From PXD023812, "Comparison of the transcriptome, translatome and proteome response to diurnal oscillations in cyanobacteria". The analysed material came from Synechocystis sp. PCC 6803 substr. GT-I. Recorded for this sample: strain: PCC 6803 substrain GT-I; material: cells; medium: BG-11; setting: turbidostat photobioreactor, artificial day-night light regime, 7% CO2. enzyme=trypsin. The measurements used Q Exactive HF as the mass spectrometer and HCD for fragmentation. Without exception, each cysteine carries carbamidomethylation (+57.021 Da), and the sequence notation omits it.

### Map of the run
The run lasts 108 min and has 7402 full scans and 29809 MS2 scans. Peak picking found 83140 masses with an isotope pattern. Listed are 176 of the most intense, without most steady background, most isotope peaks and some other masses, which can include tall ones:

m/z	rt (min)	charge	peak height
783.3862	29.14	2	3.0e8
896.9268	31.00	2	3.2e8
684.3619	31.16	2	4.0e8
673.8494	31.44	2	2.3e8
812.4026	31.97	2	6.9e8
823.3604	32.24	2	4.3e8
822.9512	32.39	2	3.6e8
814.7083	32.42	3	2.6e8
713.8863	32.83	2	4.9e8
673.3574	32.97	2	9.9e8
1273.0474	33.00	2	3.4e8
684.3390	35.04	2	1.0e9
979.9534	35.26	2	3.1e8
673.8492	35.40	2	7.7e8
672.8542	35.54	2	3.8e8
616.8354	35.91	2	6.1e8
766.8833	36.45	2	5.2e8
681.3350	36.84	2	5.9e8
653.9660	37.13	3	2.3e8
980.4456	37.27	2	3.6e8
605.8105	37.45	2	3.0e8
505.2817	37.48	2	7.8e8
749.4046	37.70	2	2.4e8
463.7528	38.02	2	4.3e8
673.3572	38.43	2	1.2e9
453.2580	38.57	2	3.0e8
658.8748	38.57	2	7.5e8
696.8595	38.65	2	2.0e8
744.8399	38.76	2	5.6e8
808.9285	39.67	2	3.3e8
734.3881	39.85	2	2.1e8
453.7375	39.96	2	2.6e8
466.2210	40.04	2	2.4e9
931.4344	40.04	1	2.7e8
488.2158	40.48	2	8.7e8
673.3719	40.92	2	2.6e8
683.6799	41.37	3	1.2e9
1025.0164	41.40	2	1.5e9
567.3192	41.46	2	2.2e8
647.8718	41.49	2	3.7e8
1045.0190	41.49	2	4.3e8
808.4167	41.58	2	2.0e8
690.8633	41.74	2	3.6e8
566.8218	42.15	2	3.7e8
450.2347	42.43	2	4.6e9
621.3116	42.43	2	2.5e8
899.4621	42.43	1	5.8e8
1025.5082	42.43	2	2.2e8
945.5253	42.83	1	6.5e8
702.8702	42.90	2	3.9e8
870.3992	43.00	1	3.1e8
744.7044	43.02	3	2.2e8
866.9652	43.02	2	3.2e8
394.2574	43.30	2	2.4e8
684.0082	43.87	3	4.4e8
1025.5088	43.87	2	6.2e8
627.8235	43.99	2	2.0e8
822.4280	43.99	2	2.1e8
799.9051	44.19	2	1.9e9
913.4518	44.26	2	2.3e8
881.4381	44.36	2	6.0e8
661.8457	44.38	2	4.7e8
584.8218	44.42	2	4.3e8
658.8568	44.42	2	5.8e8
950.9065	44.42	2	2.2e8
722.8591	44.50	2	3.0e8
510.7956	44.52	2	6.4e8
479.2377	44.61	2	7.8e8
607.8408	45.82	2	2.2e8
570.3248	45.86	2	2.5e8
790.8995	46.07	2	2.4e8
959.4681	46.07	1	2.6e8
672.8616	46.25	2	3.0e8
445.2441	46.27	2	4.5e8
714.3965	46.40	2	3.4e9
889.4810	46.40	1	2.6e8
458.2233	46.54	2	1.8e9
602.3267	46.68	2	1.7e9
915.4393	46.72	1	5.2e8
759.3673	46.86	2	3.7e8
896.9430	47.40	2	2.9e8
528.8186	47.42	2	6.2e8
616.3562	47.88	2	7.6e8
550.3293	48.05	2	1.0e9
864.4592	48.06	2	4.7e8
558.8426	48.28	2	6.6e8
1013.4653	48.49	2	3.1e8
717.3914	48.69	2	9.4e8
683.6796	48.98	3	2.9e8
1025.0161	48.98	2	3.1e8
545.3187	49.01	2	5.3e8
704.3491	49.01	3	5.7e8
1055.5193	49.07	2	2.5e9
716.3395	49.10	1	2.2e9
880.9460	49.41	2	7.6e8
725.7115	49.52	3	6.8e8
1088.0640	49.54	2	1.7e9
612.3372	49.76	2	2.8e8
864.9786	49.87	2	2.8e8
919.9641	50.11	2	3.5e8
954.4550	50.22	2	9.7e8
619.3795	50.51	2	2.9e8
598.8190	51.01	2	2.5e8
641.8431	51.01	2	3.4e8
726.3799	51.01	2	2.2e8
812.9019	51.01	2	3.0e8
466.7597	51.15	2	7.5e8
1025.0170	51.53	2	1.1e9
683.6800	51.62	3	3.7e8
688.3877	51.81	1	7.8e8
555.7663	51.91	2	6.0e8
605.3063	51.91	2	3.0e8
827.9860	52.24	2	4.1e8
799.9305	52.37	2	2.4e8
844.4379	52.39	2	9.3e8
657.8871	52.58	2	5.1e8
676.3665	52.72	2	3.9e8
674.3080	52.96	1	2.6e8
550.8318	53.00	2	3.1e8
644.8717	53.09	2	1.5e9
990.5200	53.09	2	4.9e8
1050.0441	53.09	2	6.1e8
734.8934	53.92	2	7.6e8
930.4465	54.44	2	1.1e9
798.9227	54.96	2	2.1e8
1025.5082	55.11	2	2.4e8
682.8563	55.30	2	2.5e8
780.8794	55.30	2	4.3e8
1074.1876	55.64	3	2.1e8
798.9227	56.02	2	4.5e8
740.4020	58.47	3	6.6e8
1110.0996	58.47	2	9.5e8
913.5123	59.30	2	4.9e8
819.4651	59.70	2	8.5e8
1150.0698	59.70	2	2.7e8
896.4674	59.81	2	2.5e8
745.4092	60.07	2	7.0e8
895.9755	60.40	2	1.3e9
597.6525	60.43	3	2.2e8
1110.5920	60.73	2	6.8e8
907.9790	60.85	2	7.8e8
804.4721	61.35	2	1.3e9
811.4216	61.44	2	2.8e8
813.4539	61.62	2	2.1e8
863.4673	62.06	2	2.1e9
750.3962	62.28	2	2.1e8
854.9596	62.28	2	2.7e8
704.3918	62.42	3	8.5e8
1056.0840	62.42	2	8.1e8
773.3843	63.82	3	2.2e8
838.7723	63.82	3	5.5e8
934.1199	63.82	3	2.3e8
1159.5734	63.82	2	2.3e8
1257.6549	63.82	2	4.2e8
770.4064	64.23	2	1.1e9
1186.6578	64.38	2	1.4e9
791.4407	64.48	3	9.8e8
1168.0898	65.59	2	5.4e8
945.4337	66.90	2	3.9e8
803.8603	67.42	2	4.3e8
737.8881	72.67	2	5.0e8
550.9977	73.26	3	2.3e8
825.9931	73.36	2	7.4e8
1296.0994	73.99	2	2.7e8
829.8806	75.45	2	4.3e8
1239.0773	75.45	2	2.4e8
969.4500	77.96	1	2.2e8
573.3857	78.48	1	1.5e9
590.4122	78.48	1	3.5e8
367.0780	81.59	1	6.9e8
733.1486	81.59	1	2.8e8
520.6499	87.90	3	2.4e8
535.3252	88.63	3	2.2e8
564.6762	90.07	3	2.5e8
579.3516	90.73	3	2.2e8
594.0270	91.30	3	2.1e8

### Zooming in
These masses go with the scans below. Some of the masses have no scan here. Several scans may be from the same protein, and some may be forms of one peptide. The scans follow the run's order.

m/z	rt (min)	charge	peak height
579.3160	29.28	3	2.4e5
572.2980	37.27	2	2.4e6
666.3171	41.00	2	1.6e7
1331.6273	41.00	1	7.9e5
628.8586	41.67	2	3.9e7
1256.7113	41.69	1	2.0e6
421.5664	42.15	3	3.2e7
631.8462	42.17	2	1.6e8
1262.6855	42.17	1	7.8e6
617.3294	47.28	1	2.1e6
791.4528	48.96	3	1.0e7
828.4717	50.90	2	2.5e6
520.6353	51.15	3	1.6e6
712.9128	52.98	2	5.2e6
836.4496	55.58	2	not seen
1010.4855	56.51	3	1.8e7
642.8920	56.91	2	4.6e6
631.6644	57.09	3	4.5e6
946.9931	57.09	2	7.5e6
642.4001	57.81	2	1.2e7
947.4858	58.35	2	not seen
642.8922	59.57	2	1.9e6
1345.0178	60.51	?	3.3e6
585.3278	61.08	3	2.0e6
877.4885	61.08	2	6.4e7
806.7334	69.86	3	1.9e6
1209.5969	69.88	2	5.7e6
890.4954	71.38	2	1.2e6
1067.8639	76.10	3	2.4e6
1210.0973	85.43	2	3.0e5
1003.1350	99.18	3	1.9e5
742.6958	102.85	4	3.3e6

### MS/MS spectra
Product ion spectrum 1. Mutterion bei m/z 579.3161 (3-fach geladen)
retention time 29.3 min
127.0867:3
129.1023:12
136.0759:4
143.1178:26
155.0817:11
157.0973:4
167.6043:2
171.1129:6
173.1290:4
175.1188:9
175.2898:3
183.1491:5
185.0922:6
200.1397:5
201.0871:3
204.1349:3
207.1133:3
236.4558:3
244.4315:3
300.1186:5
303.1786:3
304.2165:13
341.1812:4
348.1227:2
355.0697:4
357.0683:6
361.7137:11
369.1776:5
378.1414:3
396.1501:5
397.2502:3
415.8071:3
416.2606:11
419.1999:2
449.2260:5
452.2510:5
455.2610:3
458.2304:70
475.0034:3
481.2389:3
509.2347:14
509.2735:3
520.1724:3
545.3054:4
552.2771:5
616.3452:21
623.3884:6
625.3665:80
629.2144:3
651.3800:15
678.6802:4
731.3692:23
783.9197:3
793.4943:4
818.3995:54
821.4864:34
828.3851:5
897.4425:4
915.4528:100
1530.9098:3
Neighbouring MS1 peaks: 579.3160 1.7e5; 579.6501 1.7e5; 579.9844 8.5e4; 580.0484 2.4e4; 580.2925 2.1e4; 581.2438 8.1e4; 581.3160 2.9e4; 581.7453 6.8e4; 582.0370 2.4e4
Peak annotations:
175.1188 y(1) +R
303.1786 y(2) +Q
416.2606 y(3) +L
545.3054 y(4) +E
616.3452 y(5) +A
731.3692 y(6) +D
818.3995 y(7) +S
915.4528 y(8) +P
458.2304 y(8)^2
171.1129 b(2) +GI
625.3665 b(7)
361.7137 b(8)^2 +P
821.4864 b(9) +V
897.4425 y(8)-18
449.2260 y(8)-18^2
143.1178 a(2)
793.4943 a(9)
127.0867 internal-GP-28
155.0817 internal-GP
157.0973 internal-PS-28
185.0922 internal-PS
200.1397 internal-AK
201.0871 internal-AE
300.1186 internal-PSD
452.2510 internal-PTGPV
Rank 1: GIAKPTGPVPSDAELQR
ID confidence: 0.99

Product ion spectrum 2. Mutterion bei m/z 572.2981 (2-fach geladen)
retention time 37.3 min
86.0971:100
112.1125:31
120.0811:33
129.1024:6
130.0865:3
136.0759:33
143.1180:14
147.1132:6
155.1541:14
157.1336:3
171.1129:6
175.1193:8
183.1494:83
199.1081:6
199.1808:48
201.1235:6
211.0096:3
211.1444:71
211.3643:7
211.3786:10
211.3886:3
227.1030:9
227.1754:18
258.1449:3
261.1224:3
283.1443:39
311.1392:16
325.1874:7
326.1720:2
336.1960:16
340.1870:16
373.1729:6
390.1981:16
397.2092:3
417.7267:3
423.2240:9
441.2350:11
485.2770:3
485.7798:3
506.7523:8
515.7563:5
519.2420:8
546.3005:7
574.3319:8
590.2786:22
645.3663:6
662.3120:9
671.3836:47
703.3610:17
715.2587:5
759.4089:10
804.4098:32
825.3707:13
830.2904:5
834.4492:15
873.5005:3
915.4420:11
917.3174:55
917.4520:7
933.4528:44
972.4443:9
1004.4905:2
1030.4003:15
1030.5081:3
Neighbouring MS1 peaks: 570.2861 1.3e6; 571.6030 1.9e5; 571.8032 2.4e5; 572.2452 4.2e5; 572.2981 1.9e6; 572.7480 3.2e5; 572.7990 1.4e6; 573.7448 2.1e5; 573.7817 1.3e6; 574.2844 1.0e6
Peak annotations:
147.1132 y(1) +K
390.1981 y(3) +NE
519.2420 y(4) +E
590.2786 y(5) +A
703.3610 y(6) +L
804.4098 y(7) +T
933.4528 y(8) +E
1004.4905 y(9) +A
211.1444 b(2) +[Delta:H(2)C(2)]-IA
340.1870 b(3) +E
441.2350 b(4) +T
129.1024 y(1)-18
130.0865 y(1)-17
258.1449 y(2)-18
373.1729 y(3)-17
915.4420 y(8)-18
423.2240 b(4)-18
112.1125 a(1)
183.1494 a(2)
86.0971 L/I immonium
Rank 1: [Delta:H(2)C(2)]-IAETLAENEK
ID confidence: 0.70
Other candidates: none of these - 0.30

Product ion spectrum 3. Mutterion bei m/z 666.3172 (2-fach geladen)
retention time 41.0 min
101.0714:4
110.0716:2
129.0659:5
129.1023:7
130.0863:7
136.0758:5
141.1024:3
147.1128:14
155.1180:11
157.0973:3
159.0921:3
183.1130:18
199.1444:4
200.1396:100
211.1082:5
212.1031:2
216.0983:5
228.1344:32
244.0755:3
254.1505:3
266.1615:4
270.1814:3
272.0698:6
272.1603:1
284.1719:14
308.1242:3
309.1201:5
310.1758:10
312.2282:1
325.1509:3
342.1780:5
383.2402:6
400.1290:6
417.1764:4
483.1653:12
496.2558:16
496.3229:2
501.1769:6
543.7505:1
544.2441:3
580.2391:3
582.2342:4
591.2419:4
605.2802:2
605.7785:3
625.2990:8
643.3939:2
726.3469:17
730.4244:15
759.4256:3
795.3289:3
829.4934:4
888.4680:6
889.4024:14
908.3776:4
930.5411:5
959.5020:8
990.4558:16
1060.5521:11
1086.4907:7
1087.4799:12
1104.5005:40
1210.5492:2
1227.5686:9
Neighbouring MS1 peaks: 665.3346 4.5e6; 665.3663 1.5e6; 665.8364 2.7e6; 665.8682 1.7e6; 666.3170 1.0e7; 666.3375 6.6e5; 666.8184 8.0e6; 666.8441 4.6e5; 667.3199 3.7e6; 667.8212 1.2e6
Peak annotations:
147.1128 y(1) +K
310.1758 y(2) +Y
496.2558 y(3) +W
625.2990 y(4) +E
726.3469 y(5) +T
889.4024 y(6) +Y
990.4558 y(7) +T
1104.5005 y(8) +N
228.1344 b(2) +NL
342.1780 b(3) +N
129.1023 y(1)-18
130.0863 y(1)-17
1086.4907 y(8)-18
1087.4799 y(8)-17
543.7505 y(8)-18^2
544.2441 y(8)-17^2
211.1082 b(2)-17
325.1509 b(3)-17
200.1396 a(2)
216.0983 internal-NT
417.1764 internal-TEW
580.2391 internal-YTEW
136.0758 Y immonium
159.0921 W immonium
Rank 1: NLNTYTEWYK
ID confidence: 0.99
Looks chimeric with: VGLTAEEQELIK, 2+, precursor 665.37. Ions: b(2) 157.0973, b(3) 270.1814, y(6) 759.4256, y(7) 888.4680, y(8) 959.5020, y(9) 1060.5521

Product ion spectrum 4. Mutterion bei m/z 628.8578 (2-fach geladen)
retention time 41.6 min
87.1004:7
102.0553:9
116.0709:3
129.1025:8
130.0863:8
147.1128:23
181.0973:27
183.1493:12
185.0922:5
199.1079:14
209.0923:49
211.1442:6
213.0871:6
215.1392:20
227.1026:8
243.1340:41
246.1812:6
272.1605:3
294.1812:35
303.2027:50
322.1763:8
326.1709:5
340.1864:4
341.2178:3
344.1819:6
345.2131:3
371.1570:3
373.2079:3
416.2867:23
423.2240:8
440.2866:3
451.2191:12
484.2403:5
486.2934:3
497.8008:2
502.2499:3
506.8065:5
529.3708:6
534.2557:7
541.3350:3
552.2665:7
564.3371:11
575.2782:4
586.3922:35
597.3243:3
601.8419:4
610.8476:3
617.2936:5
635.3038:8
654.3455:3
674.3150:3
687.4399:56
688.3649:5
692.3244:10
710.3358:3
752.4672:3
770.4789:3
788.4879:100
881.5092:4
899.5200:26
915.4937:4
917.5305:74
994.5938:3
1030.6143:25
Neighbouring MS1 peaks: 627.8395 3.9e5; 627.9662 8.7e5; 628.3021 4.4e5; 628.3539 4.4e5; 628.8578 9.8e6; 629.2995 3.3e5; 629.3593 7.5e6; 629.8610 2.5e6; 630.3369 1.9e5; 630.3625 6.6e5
Peak annotations:
147.1128 y(1) +K
246.1812 y(2) +V
303.2027 y(3) +G
416.2867 y(4) +I
529.3708 y(5) +L
586.3922 y(6) +G
687.4399 y(7) +T
788.4879 y(8) +T
917.5305 y(9) +E
1030.6143 y(10) +I
564.3371 y(11)^2 +P
227.1026 b(2) +EP
340.1864 b(3) +I
129.1025 y(1)-18
130.0863 y(1)-17
770.4789 y(8)-18
899.5200 y(9)-18
506.8065 y(10)-18^2
209.0923 b(2)-18
322.1763 b(3)-18
451.2191 b(4)-18
552.2665 b(5)-18
710.3358 b(7)-18
102.0553 a(1)
199.1079 a(2)
183.1493 internal-PI-28
211.1442 internal-PI
215.1392 internal-IE-28
243.1340 internal-IE
272.1605 internal-TGL
326.1709 internal-IET-18
341.2178 internal-GLIG
344.1819 internal-IET
373.2079 internal-TTGL
Rank 1: EPIETTGLIGVK
ID confidence: 0.99

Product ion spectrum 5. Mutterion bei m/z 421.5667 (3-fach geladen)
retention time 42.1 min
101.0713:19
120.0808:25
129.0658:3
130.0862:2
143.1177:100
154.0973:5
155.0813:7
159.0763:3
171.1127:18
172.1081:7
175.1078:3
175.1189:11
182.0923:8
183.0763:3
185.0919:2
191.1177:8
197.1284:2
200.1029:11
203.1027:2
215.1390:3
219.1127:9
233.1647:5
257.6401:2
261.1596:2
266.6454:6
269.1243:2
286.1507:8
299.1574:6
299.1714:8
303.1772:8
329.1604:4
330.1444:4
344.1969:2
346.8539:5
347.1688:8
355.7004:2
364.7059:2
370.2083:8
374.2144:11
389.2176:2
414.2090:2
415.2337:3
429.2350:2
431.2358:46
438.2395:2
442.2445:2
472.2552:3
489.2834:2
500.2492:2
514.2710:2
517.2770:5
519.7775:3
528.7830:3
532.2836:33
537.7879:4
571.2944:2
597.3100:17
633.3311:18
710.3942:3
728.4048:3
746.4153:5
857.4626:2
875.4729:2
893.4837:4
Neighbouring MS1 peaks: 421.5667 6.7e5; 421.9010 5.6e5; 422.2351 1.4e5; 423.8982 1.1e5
Peak annotations:
175.1189 y(1) +R
303.1772 y(2) +Q
374.2144 y(3) +A
431.2358 y(4) +G
532.2836 y(5) +T
266.6454 y(5)^2
633.3311 y(6) +T
746.4153 y(7) +L
893.4837 y(8) +F
171.1127 b(2) +GI
299.1714 b(3) +Q
370.2083 b(4) +A
517.2770 b(5) +F
286.1507 y(2)-17
414.2090 y(4)-17
514.2710 y(5)-18
257.6401 y(5)-18^2
728.4048 y(7)-18
364.7059 y(7)-18^2
875.4729 y(8)-18
438.2395 y(8)-18^2
537.7879 y(10)-18^2
500.2492 b(5)-17
143.1177 a(2)
489.2834 a(5)
129.0658 internal-GA
159.0763 internal-TG
172.1081 internal-QA-28
175.1078 internal-TT-28
185.0919 internal-TT-18
191.1177 internal-AF-28
197.1284 internal-LT-18
200.1029 internal-QA
203.1027 internal-TT
215.1390 internal-LT
219.1127 internal-AF
233.1647 internal-FL-28
261.1596 internal-FL
347.1688 internal-QAF
101.0713 Q immonium
120.0808 F immonium
Rank 1: GIQAFLTTGAQR
ID confidence: 0.99

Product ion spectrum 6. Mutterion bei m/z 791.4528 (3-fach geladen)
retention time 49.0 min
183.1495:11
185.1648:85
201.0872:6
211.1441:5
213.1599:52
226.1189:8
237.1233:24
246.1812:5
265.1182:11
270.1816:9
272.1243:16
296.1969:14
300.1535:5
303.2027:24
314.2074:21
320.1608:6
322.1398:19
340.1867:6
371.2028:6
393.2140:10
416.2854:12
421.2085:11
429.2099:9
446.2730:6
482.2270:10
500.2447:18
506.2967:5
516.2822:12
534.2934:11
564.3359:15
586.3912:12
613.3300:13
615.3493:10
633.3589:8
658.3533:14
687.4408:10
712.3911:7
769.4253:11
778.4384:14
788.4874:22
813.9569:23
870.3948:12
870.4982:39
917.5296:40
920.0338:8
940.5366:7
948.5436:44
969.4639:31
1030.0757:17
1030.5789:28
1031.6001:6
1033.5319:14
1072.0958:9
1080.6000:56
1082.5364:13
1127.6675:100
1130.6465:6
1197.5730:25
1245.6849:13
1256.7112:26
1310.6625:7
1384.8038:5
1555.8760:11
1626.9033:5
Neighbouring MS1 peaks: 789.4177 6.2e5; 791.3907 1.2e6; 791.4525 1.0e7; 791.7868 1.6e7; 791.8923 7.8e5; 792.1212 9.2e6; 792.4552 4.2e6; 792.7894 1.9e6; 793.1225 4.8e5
Against scan 4, the neutral mass is about 1115.64 Da heavier. Recurring here: scan 4's y(2), y(3), y(4), y(6), y(7), y(8), y(9) and y(11)^2.
Peak annotations:
246.1812 y(2) +VK
303.2027 y(3) +G
416.2854 y(4) +I
586.3912 y(6) +GL
687.4408 y(7) +T
788.4874 y(8) +T
917.5296 y(9) +E
1127.6675 y(11) +PI
564.3359 y(11)^2
1256.7112 y(12) +E
1384.8038 y(13) +K
1555.8760 y(15) +GN
778.4384 y(15)^2
1626.9033 y(16) +A
813.9569 y(16)^2
870.4982 y(17)^2 +L
920.0338 y(18)^2 +V
948.5436 y(19)^2 +G
1030.0757 y(20)^2 +Y
1080.6000 y(21)^2 +T
213.1599 b(2) +LV
314.2074 b(3) +T
534.2934 b(5) +YG
633.3589 b(6) +V
1245.6849 b(12)
769.4253 y(15)-18^2
1072.0958 y(21)-17^2
296.1969 b(3)-18
516.2822 b(5)-18
615.3493 b(6)-18
185.1648 a(2)
506.2967 a(5)
183.1495 internal-PI-28
211.1441 internal-PI
237.1233 internal-TY-28
265.1182 internal-TY
270.1816 internal-GVL
320.1608 internal-YGV
322.1398 internal-TYG
340.1867 internal-EPI
371.2028 internal-AGNK
421.2085 internal-VTYG
429.2099 internal-GNKE
1030.5789 y(20)^2+i
Rank 1: LVTYGVLAGNKEPIETTGLIGVK
ID confidence: 0.99

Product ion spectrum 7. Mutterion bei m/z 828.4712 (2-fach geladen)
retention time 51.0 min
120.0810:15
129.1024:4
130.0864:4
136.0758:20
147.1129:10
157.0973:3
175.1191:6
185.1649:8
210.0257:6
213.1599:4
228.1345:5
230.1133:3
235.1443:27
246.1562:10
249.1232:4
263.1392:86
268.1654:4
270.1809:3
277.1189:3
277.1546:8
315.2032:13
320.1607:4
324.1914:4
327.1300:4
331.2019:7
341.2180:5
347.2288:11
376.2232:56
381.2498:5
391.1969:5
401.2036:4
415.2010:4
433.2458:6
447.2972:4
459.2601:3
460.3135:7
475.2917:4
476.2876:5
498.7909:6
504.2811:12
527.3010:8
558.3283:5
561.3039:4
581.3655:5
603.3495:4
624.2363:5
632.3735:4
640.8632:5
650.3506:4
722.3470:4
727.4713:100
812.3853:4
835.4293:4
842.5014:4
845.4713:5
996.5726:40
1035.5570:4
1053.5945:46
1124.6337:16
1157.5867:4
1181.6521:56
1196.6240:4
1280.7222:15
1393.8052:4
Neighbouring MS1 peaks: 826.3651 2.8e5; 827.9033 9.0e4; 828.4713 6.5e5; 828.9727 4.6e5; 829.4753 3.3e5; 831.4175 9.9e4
Peak annotations:
147.1129 y(1) +K
347.2288 y(3) +TV
460.3135 y(4) +I
727.4713 y(7) +PGL
842.5014 y(8) +D
996.5726 y(10) +PG
498.7909 y(10)^2
1053.5945 y(11) +G
527.3010 y(11)^2
1124.6337 y(12) +A
1181.6521 y(13) +G
1280.7222 y(14) +V
640.8632 y(14)^2
1393.8052 y(15) +L
263.1392 b(2) +VY
376.2232 b(3) +L
475.2917 b(4) +V
603.3495 b(6) +GA
1196.6240 b(13)
129.1024 y(1)-18
130.0864 y(1)-17
235.1443 a(2)
447.2972 a(4)
157.0973 internal-VG
185.1649 internal-LV-28
213.1599 internal-LV
228.1345 internal-VGA
268.1654 internal-PGL
270.1809 internal-LVG
277.1546 internal-YL
327.1300 internal-GPGD
341.2180 internal-LVGA
381.2498 internal-PGLI
433.2458 internal-YLVG
581.3655 internal-PGLITV
136.0758 Y immonium
Rank 1: VYLVGAGPGDPGLITVK
ID confidence: 0.99

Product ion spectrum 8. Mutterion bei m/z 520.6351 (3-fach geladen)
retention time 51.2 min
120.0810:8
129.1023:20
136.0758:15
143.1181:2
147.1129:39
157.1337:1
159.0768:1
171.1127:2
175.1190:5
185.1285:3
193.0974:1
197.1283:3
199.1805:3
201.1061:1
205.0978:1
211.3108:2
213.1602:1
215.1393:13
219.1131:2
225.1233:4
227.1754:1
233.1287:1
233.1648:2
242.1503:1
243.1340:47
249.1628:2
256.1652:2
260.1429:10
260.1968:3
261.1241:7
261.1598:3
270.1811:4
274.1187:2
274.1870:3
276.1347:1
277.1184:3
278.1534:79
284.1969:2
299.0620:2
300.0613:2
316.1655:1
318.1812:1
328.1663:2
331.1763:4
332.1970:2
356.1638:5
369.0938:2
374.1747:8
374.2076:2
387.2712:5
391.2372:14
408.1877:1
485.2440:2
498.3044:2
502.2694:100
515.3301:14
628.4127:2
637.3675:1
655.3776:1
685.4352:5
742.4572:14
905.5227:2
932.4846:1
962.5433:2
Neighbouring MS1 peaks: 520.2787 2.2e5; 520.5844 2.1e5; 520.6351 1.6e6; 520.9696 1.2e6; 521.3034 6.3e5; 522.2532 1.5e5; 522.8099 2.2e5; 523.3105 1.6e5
Peak annotations:
175.1190 y(1) +R
274.1870 y(2) +V
387.2712 y(3) +L
515.3301 y(4) +Q
628.4127 y(5) +I
685.4352 y(6) +G
742.4572 y(7) +G
905.5227 y(8) +Y
962.5433 y(9) +G
270.1811 b(3) +VGI
655.3776 b(8)
932.4846 b(11) +YGG
498.3044 y(4)-17
637.3675 b(8)-18
129.1023 a(2)
136.0758 Y immonium
Rank 1: VGIIGASGYGGIQLVR
ID confidence: 0.99

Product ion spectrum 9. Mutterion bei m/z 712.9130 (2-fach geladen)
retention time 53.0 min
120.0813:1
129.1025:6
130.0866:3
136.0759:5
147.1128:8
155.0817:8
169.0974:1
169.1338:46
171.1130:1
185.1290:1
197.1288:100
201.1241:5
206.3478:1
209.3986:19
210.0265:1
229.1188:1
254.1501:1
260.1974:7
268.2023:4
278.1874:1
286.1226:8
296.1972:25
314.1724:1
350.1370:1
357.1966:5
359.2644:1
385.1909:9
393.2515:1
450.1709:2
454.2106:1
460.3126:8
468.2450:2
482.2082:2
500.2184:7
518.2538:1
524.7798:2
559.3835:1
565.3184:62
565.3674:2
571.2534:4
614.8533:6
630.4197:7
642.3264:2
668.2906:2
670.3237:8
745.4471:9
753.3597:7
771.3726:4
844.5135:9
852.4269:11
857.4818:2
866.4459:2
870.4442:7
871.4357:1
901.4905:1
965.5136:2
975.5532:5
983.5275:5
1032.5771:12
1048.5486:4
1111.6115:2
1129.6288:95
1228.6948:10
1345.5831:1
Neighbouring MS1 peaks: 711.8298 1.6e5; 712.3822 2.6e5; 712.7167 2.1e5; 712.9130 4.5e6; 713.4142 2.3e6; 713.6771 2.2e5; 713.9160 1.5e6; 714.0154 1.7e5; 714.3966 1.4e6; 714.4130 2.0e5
Peak annotations:
147.1128 y(1) +K
260.1974 y(2) +L
359.2644 y(3) +V
460.3126 y(4) +T
559.3835 y(5) +V
630.4197 y(6) +A
745.4471 y(7) +D
844.5135 y(8) +V
975.5532 y(9) +M
1032.5771 y(10) +G
1129.6288 y(11) +P
565.3184 y(11)^2
1228.6948 y(12) +V
614.8533 y(12)^2
197.1288 b(2) +VP
296.1972 b(3) +V
393.2515 b(4) +P
866.4459 b(9)
965.5136 b(10) +V
129.1025 y(1)-18
130.0866 y(1)-17
1111.6115 y(11)-18
278.1874 b(3)-18
1048.5486 b(11)-18
169.1338 a(2)
268.2023 a(3)
155.0817 internal-PG
171.1130 internal-AV
201.1241 internal-VT
254.1501 internal-VPG
286.1226 internal-PGM
385.1909 internal-VPGM
500.2184 internal-PGMVD
571.2534 internal-PGMVDA
Rank 1: VPVPGMVDAVTVLK
ID confidence: 0.99

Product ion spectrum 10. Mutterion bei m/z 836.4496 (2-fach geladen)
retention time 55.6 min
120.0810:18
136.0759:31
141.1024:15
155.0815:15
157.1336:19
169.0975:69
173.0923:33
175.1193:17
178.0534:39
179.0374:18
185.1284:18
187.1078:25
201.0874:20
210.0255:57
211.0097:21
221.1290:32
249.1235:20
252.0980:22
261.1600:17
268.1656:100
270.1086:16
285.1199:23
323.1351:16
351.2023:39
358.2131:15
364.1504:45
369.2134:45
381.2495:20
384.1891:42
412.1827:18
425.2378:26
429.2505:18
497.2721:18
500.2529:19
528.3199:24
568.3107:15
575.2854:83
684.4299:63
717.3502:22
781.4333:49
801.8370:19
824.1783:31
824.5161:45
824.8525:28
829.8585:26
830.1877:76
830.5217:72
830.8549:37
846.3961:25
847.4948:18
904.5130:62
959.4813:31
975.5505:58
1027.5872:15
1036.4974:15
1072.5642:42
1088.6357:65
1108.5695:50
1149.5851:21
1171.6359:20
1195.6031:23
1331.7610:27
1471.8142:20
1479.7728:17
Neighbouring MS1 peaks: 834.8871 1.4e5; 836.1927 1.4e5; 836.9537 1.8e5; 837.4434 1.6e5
Peak annotations:
175.1193 y(1) +R
717.3502 y(6)
846.3961 y(7) +Q[Deamidated]
959.4813 y(8) +L
1072.5642 y(9) +I
1171.6359 y(10) +V
187.1078 b(2) +SV
169.0975 b(2)-18
268.1656 b(3)-18
1479.7728 b(14)-18
Rank 1: SVVSQVILQ[Deamidated]ADDQLR
ID confidence: 0.95

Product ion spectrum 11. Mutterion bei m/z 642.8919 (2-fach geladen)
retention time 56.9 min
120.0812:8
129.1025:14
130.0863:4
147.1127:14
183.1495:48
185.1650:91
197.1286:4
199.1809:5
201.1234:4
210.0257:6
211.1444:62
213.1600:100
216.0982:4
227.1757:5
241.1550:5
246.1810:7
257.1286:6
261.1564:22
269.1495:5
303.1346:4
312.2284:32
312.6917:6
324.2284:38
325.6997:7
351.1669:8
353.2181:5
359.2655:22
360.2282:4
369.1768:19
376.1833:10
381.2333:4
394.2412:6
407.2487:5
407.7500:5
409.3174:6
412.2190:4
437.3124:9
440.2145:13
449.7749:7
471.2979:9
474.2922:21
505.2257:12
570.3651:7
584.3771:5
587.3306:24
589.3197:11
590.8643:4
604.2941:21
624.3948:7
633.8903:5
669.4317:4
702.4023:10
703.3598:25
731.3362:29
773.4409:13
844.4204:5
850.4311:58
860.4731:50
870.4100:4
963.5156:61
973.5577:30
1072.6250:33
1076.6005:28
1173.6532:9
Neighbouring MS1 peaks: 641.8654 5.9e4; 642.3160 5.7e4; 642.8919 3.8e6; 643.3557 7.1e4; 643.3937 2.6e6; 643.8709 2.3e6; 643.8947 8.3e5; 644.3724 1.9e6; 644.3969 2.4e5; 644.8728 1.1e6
Peak annotations:
147.1127 y(1) +K
246.1810 y(2) +V
359.2655 y(3) +L
474.2922 y(4) +N[Deamidated]
589.3197 y(5) +D
702.4023 y(6) +I
773.4409 y(7) +A
860.4731 y(8) +S
973.5577 y(9) +L
1072.6250 y(10) +V
213.1600 b(2) +VI
312.2284 b(3) +V
129.1025 y(1)-18
130.0863 y(1)-17
185.1650 a(2)
633.8903 prec-18^2
Rank 1: VIVLSAIDN[Deamidated]LVK
ID confidence: 0.99

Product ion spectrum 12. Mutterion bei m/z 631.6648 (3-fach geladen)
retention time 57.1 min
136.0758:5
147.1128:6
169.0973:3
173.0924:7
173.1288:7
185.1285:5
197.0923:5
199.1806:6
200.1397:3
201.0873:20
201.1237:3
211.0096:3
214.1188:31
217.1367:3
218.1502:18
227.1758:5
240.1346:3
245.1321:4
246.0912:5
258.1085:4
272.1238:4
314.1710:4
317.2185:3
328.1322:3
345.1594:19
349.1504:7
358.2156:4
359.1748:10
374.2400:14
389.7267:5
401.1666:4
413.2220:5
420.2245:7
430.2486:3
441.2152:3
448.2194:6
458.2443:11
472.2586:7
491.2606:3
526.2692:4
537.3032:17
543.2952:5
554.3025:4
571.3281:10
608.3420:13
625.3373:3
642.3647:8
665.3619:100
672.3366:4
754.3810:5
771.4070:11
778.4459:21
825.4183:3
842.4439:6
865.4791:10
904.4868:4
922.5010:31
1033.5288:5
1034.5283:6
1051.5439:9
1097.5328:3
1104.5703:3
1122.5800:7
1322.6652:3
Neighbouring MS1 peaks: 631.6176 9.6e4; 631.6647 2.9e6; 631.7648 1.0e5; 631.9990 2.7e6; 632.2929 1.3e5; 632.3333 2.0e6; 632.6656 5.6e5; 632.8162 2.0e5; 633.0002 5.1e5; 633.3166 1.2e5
Peak annotations:
147.1128 y(1) +K
218.1502 y(2) +A
317.2185 y(3) +V
374.2400 y(4) +G
537.3032 y(5) +Y
608.3420 y(6) +A
665.3619 y(7) +G
778.4459 y(8) +L
389.7267 y(8)^2
865.4791 y(9) +S
922.5010 y(10) +G
1051.5439 y(11) +E
1122.5800 y(12) +A
1322.6652 y(14) +AE
214.1188 b(2) +VN
345.1594 b(3) +M
458.2443 b(4) +L
571.3281 b(5) +L
642.3647 b(6) +A
771.4070 b(7) +E
842.4439 b(8) +A
200.1397 y(2)-18
201.1237 y(2)-17
904.4868 y(10)-18
1033.5288 y(11)-18
1104.5703 y(12)-18
197.0923 b(2)-17
328.1322 b(3)-17
441.2152 b(4)-17
554.3025 b(5)-17
625.3373 b(6)-17
754.3810 b(7)-17
825.4183 b(8)-17
1097.5328 b(11)-18
430.2486 a(4)
173.0924 internal-AE-28
185.1285 internal-LA
199.1806 internal-LL-28
201.0873 internal-AE
217.1367 internal-ML-28
227.1758 internal-LL
245.1321 internal-ML
246.0912 internal-NM
258.1085 internal-AEG
272.1238 internal-AEA
314.1710 internal-LAE
349.1504 internal-GAYG
358.2156 internal-MLL
359.1748 internal-NML
401.1666 internal-AEAE
472.2586 internal-NMLL
136.0758 Y immonium
1034.5283 y(11)-18+i
Rank 1: VNMLLAEAEGSLGAYGVAK
ID confidence: 0.99

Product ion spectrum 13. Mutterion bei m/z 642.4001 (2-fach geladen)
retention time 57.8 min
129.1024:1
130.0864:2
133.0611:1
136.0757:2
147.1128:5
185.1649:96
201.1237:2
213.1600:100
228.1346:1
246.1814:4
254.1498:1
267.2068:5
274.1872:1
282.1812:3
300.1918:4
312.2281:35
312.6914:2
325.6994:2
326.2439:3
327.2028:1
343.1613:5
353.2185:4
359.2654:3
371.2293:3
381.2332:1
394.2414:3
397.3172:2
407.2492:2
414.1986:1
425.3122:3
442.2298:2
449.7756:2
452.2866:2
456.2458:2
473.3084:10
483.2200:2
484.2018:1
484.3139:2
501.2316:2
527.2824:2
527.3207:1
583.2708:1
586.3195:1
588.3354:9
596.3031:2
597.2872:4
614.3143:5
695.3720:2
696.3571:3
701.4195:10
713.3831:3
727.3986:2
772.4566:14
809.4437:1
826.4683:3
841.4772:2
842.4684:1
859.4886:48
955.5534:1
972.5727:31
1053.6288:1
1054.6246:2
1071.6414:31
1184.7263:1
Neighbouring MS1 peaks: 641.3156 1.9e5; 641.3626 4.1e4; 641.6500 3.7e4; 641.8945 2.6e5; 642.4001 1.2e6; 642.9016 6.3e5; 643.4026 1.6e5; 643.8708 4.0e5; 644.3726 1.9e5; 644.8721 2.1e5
Compared with scan 11, this peptide measures about 0.98 Da lighter. Shared peaks include scan 11's b(2), b(3), y(1), y(2) and y(3). Moved by the same mass: that scan's y(4) to 473.3084, y(5) to 588.3354, y(6) to 701.4195, y(7) to 772.4566, y(8) to 859.4886.
Peak annotations:
147.1128 y(1) +K
246.1814 y(2) +V
359.2654 y(3) +L
473.3084 y(4) +N
588.3354 y(5) +D
701.4195 y(6) +I
772.4566 y(7) +A
859.4886 y(8) +S
972.5727 y(9) +L
1071.6414 y(10) +V
1184.7263 y(11) +I
213.1600 b(2) +VI
312.2281 b(3) +V
425.3122 b(4) +L
129.1024 y(1)-18
130.0864 y(1)-17
841.4772 y(8)-18
842.4684 y(8)-17
955.5534 y(9)-17
1053.6288 y(10)-18
527.3207 y(10)-18^2
185.1649 a(2)
397.3172 a(4)
201.1237 internal-LS
228.1346 internal-NL
282.1812 internal-VLS-18
300.1918 internal-VLS
326.2439 internal-IVL
327.2028 internal-NLV
343.1613 internal-IDN
371.2293 internal-VLSA
414.1986 internal-AIDN
442.2298 internal-DNLV
456.2458 internal-IDNL
1054.6246 y(10)-18+i
Rank 1: VIVLSAIDNLVK
ID confidence: 0.99

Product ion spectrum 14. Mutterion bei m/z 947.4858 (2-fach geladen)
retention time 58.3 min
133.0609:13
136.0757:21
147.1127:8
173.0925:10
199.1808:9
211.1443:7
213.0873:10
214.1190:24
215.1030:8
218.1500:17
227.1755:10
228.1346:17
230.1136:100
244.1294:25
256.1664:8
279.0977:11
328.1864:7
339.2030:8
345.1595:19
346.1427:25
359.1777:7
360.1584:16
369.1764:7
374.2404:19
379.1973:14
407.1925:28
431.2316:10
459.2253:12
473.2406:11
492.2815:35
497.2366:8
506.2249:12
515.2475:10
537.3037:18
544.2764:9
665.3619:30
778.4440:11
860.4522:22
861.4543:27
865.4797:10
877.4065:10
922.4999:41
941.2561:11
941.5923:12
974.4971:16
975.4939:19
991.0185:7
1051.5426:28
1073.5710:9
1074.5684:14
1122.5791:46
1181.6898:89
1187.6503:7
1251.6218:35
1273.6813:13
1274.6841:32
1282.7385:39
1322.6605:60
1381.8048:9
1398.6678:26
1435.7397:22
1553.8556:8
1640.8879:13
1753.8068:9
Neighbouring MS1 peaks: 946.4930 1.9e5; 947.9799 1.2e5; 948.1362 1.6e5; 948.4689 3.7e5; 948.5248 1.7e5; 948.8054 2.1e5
Relative to scan 12, the neutral mass is about 0.98 Da heavier. The peaks in common include scan 12's y(5), y(7), y(8), y(9), y(10), y(11), y(12) and y(14). Shifted by that mass: that scan's b(2) to 215.1030, b(3) to 346.1427, b(4) to 459.2253.
Peak annotations:
147.1127 y(1) +K
218.1500 y(2) +A
374.2404 y(4) +GV
537.3037 y(5) +Y
665.3619 y(7) +GA
778.4440 y(8) +L
865.4797 y(9) +S
922.4999 y(10) +G
1051.5426 y(11) +E
1122.5791 y(12) +A
1251.6218 y(13) +E
1322.6605 y(14) +A
1435.7397 y(15) +L
215.1030 b(2) +VN[Deamidated]
346.1427 b(3) +M
459.2253 b(4) +L
431.2316 a(4)
228.1346 internal-GVA
360.1584 internal-N[Deamidated]ML
473.2406 internal-N[Deamidated]MLL
136.0757 Y immonium
Rank 1: VN[Deamidated]MLLAEAEGSLGAYGVAK
ID confidence: 0.95

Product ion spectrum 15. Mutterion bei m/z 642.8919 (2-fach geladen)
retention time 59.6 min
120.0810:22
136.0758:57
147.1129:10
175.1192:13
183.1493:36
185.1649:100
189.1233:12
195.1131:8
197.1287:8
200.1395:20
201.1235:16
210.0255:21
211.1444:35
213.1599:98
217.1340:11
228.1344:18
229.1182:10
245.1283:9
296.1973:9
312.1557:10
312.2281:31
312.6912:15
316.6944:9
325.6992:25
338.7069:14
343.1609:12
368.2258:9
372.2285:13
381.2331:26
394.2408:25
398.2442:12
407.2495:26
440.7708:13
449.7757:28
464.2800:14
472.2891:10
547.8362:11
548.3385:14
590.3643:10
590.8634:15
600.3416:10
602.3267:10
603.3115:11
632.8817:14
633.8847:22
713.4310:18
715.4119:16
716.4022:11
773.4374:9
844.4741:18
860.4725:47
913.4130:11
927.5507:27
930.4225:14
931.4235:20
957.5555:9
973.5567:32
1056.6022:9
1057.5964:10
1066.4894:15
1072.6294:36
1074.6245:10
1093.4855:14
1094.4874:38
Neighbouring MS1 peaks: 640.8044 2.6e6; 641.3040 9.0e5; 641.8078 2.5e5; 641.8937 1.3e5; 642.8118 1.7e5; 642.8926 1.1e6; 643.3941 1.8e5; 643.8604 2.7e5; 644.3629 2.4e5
Same precursor as scan 11, but 3 min later. Recurring here: scan 11's b(2), b(3), y(1), y(7), y(8), y(9) and y(10).
Peak annotations:
147.1129 y(1) +K
773.4374 y(7)
860.4725 y(8) +S
973.5567 y(9) +L
1072.6294 y(10) +V
213.1599 b(2) +VI
312.2281 b(3) +V
185.1649 a(2)
633.8847 prec-18^2
Rank 1: VIVLSAIDN[Deamidated]LVK
ID confidence: 0.60
Other candidates: none of these - 0.40

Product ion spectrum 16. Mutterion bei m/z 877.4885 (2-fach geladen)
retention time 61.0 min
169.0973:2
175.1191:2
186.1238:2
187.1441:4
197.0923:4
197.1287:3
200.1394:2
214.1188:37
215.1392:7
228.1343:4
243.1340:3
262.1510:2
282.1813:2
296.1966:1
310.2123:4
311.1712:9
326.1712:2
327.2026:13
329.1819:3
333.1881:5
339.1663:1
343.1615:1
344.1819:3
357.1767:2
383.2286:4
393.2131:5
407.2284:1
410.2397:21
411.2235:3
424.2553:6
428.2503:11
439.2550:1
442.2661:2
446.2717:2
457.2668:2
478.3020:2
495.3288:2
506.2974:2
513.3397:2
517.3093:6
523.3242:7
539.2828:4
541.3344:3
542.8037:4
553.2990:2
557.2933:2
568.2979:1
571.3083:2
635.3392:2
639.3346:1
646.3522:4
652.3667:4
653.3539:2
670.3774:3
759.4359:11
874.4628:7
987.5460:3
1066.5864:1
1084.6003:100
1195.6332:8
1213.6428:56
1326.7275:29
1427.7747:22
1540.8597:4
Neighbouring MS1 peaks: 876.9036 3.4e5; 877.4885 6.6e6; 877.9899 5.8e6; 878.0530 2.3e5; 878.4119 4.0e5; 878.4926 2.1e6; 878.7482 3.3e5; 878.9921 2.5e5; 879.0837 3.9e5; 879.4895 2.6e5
Peak annotations:
175.1191 y(1) +R
262.1510 y(2) +S
333.1881 y(3) +A
446.2717 y(4) +I
517.3093 y(5) +A
646.3522 y(6) +E
759.4359 y(7) +L
874.4628 y(8) +D
987.5460 y(9) +I
1084.6003 y(10) +P
542.8037 y(10)^2
1213.6428 y(11) +E
1326.7275 y(12) +I
1427.7747 y(13) +T
1540.8597 y(14) +L
214.1188 b(2) +VN
327.2026 b(3) +L
428.2503 b(4) +T
541.3344 b(5) +I
670.3774 b(6) +E
1066.5864 y(10)-18
1195.6332 y(11)-18
197.0923 b(2)-17
410.2397 b(4)-18
411.2235 b(4)-17
523.3242 b(5)-18
652.3667 b(6)-18
653.3539 b(6)-17
186.1238 a(2)
513.3397 a(5)
187.1441 internal-LT-28
197.1287 internal-LT-18
200.1394 internal-NL-28
215.1392 internal-LT
228.1343 internal-NL
243.1340 internal-IE
311.1712 internal-NLT-18
326.1712 internal-PID
329.1819 internal-NLT
344.1819 internal-TIE
439.2550 internal-PIDL
442.2661 internal-NLTI
457.2668 internal-LTIE
568.2979 internal-PIDLE
639.3346 internal-PIDLEA
Rank 1: VNLTIEPIDLEAIASR
ID confidence: 0.99

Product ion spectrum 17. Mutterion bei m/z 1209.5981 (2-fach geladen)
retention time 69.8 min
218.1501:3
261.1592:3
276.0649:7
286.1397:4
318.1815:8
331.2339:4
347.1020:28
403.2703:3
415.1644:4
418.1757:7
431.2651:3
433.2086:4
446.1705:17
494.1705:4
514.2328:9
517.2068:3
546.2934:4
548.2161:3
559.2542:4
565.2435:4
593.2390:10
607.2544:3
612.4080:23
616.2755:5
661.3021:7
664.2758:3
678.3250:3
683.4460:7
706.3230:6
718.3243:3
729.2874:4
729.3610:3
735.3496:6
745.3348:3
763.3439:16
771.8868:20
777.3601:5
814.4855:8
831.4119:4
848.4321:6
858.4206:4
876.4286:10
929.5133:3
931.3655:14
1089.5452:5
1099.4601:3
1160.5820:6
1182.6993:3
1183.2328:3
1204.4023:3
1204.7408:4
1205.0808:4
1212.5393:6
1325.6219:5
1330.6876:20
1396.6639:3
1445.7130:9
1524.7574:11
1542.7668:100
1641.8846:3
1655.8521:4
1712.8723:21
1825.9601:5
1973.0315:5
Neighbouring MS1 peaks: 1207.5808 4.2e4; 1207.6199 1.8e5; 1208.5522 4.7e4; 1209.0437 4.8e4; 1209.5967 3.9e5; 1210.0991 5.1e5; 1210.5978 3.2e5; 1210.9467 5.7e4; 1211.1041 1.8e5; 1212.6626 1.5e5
Peak annotations:
218.1501 y(2) +AK
331.2339 y(3) +L
612.4080 y(6) +PAL
683.4460 y(7) +A
814.4855 y(8) +M
929.5133 y(9) +D
1089.5452 y(10) +C
1160.5820 y(11) +A
1330.6876 y(13) +GL
1445.7130 y(14) +N[Deamidated]
1542.7668 y(15) +P
771.8868 y(15)^2
1655.8521 y(16) +L
1712.8723 y(17) +G
1825.9601 y(18) +L
1973.0315 y(19) +F
276.0649 b(2) +CD
347.1020 b(3) +A
446.1705 b(4) +V
593.2390 b(5) +F
706.3230 b(6) +L
763.3439 b(7) +G
876.4286 b(8) +L
1524.7574 y(15)-18
848.4321 y(17)-17^2
745.3348 b(7)-18
858.4206 b(8)-18
418.1757 a(4)
565.2435 a(5)
678.3250 a(6)
735.3496 a(7)
261.1592 internal-FL
286.1397 internal-DAV
318.1815 internal-AVF
415.1644 internal-DMAP
431.2651 internal-AVFL
433.2086 internal-DAVF
Rank 1: CDAVFLGLPN[Deamidated]GLACDMAPALLAK
ID confidence: 0.99

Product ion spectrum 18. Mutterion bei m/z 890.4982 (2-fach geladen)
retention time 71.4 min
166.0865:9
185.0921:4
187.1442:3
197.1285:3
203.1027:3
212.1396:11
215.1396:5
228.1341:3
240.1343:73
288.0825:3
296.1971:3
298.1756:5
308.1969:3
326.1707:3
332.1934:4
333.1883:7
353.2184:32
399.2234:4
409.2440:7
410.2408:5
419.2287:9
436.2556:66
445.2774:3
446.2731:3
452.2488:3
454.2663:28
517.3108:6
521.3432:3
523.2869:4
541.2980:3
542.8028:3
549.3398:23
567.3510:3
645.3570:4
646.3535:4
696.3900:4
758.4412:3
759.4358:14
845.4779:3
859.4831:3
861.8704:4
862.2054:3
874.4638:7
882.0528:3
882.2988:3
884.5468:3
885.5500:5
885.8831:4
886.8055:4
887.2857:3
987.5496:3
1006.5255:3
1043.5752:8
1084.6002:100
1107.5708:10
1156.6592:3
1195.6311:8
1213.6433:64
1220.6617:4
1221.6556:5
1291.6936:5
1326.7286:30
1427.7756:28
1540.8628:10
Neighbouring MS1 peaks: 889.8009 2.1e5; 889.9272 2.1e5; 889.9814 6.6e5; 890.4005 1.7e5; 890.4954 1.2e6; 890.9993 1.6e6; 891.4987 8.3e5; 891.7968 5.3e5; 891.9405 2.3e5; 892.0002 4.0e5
Relative to scan 16, this peptide measures about 26.02 Da heavier. The peaks in common include that scan's y(8), y(9), y(10), y(10)^2, y(11), y(12), y(13) and y(14). Shifted by that mass: that scan's b(2) to 240.1343, b(3) to 353.2184, b(4) to 454.2663, b(5) to 567.3510, b(6) to 696.3900.
Peak annotations:
333.1883 y(3) +ASR
446.2731 y(4) +I
517.3108 y(5) +A
646.3535 y(6) +E
759.4358 y(7) +L
874.4638 y(8) +D
987.5496 y(9) +I
1084.6002 y(10) +P
542.8028 y(10)^2
1213.6433 y(11) +E
1326.7286 y(12) +I
1427.7756 y(13) +T
1540.8628 y(14) +L
240.1343 b(2) +[Delta:H(2)C(2)]-VN
353.2184 b(3) +L
454.2663 b(4) +T
567.3510 b(5) +I
696.3900 b(6) +E
1195.6311 y(11)-18
436.2556 b(4)-18
549.3398 b(5)-18
212.1396 a(2)
187.1442 internal-LT-28
197.1285 internal-LT-18
215.1396 internal-LT
228.1341 internal-NL
326.1707 internal-PID
Rank 1: [Delta:H(2)C(2)]-VNLTIEPIDLEAIASR
ID confidence: 0.90

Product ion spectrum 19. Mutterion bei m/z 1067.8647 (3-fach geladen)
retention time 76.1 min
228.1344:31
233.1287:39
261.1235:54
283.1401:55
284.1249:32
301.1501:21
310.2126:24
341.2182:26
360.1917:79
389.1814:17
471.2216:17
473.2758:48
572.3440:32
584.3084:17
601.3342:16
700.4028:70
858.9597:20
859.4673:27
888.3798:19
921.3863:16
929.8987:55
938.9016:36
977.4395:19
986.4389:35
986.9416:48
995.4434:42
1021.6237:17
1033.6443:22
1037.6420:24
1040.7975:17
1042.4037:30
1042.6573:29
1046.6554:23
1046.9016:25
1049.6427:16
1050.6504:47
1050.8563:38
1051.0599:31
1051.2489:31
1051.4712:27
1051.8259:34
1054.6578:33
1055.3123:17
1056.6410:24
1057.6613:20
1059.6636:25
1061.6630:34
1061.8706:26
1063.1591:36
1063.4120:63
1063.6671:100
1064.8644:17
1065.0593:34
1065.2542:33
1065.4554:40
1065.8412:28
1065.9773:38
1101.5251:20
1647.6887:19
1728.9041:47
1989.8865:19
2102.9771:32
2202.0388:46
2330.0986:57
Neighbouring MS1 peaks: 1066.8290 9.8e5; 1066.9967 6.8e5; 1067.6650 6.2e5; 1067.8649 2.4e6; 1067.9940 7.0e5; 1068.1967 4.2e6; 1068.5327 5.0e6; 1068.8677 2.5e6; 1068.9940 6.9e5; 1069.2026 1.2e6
Peak annotations:
301.1501 y(3) +QPG
1647.6887 b(13)
888.3798 b(14)^2 +Q
938.9016 b(15)^2 +T
1989.8865 b(16) +L
995.4434 b(16)^2
2102.9771 b(17) +I
2202.0388 b(18) +V
1101.5251 b(18)^2
2330.0986 b(19) +Q
283.1401 y(3)-18
284.1249 y(3)-17
929.8987 b(15)-18^2
986.4389 b(16)-18^2
986.9416 b(16)-17^2
1061.8706 prec-18^3
341.2182 internal-IVQ
360.1917 internal-PYV
389.1814 internal-QPY
473.2758 internal-PYVL
572.3440 internal-PYVLV
700.4028 internal-PYVLVQ
Rank 1: ELTDWNDDPEREFQTLIVQPYVLVQPG
ID confidence: 0.90

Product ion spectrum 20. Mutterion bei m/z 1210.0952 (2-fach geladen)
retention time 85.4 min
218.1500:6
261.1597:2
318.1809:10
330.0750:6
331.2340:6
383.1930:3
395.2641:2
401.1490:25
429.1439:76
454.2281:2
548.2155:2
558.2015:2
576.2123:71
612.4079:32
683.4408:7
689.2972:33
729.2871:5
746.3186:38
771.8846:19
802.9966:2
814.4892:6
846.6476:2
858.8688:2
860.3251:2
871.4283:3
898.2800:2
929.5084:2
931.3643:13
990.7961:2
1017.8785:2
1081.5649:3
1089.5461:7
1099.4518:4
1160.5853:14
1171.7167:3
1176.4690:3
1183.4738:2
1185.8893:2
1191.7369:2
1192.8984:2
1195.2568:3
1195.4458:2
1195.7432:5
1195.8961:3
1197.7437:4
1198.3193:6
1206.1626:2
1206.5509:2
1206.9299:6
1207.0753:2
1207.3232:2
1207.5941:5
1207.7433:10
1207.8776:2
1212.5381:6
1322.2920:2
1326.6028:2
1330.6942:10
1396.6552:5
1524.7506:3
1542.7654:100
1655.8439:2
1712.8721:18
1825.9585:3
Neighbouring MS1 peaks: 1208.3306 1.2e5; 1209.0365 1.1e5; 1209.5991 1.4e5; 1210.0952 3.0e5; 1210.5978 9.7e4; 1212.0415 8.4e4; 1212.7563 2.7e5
Peak annotations:
218.1500 y(2) +AK
331.2340 y(3) +L
612.4079 y(6) +PAL
683.4408 y(7) +A
814.4892 y(8) +M
929.5084 y(9) +D
1089.5461 y(10) +C
1160.5853 y(11) +A
1330.6942 y(13) +GL
1542.7654 y(15) +PN[Deamidated]
771.8846 y(15)^2
1655.8439 y(16) +L
1712.8721 y(17) +G
1825.9585 y(18) +L
1524.7506 y(15)-18
318.1809 internal-AVF
383.1930 internal-GLPN[Deamidated]
395.2641 internal-PALL
454.2281 internal-PN[Deamidated]GLA
Rank 1: CDAVFLGLPN[Deamidated]GLACDMAPALLAK selected as M+1
ID confidence: 0.90

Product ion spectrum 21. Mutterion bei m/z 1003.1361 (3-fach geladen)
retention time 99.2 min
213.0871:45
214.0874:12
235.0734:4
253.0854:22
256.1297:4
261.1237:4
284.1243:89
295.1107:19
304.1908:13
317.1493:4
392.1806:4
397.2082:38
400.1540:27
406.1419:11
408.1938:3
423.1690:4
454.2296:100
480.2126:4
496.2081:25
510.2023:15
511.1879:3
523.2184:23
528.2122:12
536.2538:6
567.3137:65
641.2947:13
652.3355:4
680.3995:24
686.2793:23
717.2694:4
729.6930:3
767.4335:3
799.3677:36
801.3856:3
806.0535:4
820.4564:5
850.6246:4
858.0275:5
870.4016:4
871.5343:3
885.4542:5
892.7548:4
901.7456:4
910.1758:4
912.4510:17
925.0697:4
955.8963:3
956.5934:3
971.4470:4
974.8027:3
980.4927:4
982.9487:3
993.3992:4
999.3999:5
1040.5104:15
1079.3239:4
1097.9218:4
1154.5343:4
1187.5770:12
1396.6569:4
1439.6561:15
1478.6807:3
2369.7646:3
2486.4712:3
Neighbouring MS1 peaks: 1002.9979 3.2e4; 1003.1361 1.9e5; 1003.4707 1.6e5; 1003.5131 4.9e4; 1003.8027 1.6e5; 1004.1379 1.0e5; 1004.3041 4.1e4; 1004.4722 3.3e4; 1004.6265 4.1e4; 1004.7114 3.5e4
Peak annotations:
253.0854 y(2) +M[Oxidation]S
400.1540 y(3) +F
528.2122 y(4) +Q
641.2947 y(5) +I
1439.6561 y(11)
213.0871 b(2) +[Delta:H(2)C(2)]-DA
284.1243 b(3) +A
397.2082 b(4) +L
454.2296 b(5) +G
567.3137 b(6) +L
680.3995 b(7) +L
767.4335 b(8) +S
1396.6569 b(14)
235.0734 y(2)-18
510.2023 y(4)-18
511.1879 y(4)-17
820.4564 b(9)-18
256.1297 a(3)
261.1237 internal-PY
295.1107 internal-FM[Oxidation]
392.1806 internal-DYI
408.1938 internal-PYF
423.1690 internal-QFM[Oxidation]
523.2184 internal-PYFD
536.2538 internal-IQFM[Oxidation]
686.2793 internal-PYFDY
799.3677 internal-PYFDYI
Rank 1: [Delta:H(2)C(2)]-DAALGLLSAEDANETAPYFDYIIQFM[Oxidation]S
ID confidence: 0.90

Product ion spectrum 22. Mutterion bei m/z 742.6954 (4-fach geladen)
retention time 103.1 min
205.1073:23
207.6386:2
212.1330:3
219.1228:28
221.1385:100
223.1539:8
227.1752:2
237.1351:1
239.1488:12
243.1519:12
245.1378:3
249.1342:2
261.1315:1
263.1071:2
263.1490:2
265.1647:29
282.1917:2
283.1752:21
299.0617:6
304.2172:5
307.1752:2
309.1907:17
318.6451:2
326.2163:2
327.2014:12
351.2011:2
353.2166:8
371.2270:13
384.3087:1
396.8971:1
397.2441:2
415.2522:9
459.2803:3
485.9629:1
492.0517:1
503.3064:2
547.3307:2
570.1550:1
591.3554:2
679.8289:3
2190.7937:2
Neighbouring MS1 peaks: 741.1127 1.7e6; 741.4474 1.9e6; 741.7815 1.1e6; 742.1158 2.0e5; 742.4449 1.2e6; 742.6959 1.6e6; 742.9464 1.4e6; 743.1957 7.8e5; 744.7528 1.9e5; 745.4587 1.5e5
Peak annotations: none
Rank 1: not identified

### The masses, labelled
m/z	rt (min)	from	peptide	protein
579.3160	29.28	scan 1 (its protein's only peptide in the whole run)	GIAKPTGPVPSDAELQR	Ssr8013 protein (Q6ZE79) (rests on one peptide)
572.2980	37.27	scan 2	[Delta:H(2)C(2)]-IAETLAENEK (uncertain)	apcD, if the peptide is right
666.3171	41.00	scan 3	NLNTYTEWYK	argC
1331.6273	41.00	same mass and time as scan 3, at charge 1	NLNTYTEWYK	argC
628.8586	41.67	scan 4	EPIETTGLIGVK	apcD
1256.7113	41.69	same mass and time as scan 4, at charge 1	EPIETTGLIGVK	apcD
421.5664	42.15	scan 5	GIQAFLTTGAQR	apcD
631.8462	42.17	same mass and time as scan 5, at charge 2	GIQAFLTTGAQR	apcD
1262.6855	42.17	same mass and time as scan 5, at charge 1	GIQAFLTTGAQR	apcD
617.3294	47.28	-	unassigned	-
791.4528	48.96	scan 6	LVTYGVLAGNKEPIETTGLIGVK	apcD
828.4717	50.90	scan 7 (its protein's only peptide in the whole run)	VYLVGAGPGDPGLITVK	cobA (rests on one peptide)
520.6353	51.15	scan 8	VGIIGASGYGGIQLVR	argC
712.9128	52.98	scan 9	VPVPGMVDAVTVLK	apcD
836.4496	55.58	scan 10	SVVSQVILQ[Deamidated]ADDQLR	apcD
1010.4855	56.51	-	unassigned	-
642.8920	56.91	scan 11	VIVLSAIDN[Deamidated]LVK	argC
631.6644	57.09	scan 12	VNMLLAEAEGSLGAYGVAK	argC
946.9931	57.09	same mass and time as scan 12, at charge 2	VNMLLAEAEGSLGAYGVAK	argC
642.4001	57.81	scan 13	VIVLSAIDNLVK	argC
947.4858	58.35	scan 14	VN[Deamidated]MLLAEAEGSLGAYGVAK	argC
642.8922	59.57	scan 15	VIVLSAIDN[Deamidated]LVK (uncertain)	argC, if the peptide is right
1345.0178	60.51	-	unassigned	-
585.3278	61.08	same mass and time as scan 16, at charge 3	VNLTIEPIDLEAIASR	argC
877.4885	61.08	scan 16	VNLTIEPIDLEAIASR	argC
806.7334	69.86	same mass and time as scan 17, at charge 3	CDAVFLGLPN[Deamidated]GLACDMAPALLAK	argC
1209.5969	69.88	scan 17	CDAVFLGLPN[Deamidated]GLACDMAPALLAK	argC
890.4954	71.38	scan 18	[Delta:H(2)C(2)]-VNLTIEPIDLEAIASR	argC
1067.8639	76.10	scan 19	ELTDWNDDPEREFQTLIVQPYVLVQPG	Ssr3000 protein (P72801)
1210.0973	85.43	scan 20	CDAVFLGLPN[Deamidated]GLACDMAPALLAK selected as M+1	argC
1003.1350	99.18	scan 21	[Delta:H(2)C(2)]-DAALGLLSAEDANETAPYFDYIIQFM[Oxidation]S	apcD
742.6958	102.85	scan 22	unassigned	-

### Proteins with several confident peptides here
- Scans 3, 8, 11, 12, 13, 14, 16, 17, 18 and 20: 6 peptides of N-acetyl-gamma-glutamyl-phosphate reductase (argC, P54899). These scans cover residues 8-23, 57-95, 110-119, 194-212 and 311-322 of its 351 residues. Scan 15 may belong here too.
- Scans 4, 5, 6, 9, 10 and 21: 6 peptides of Allophycocyanin subunit alpha-B (apcD, P72870). These scans cover residues 2-16, 25-36, 91-113 and 121-161 of its 161 residues. Scan 2 may belong here too.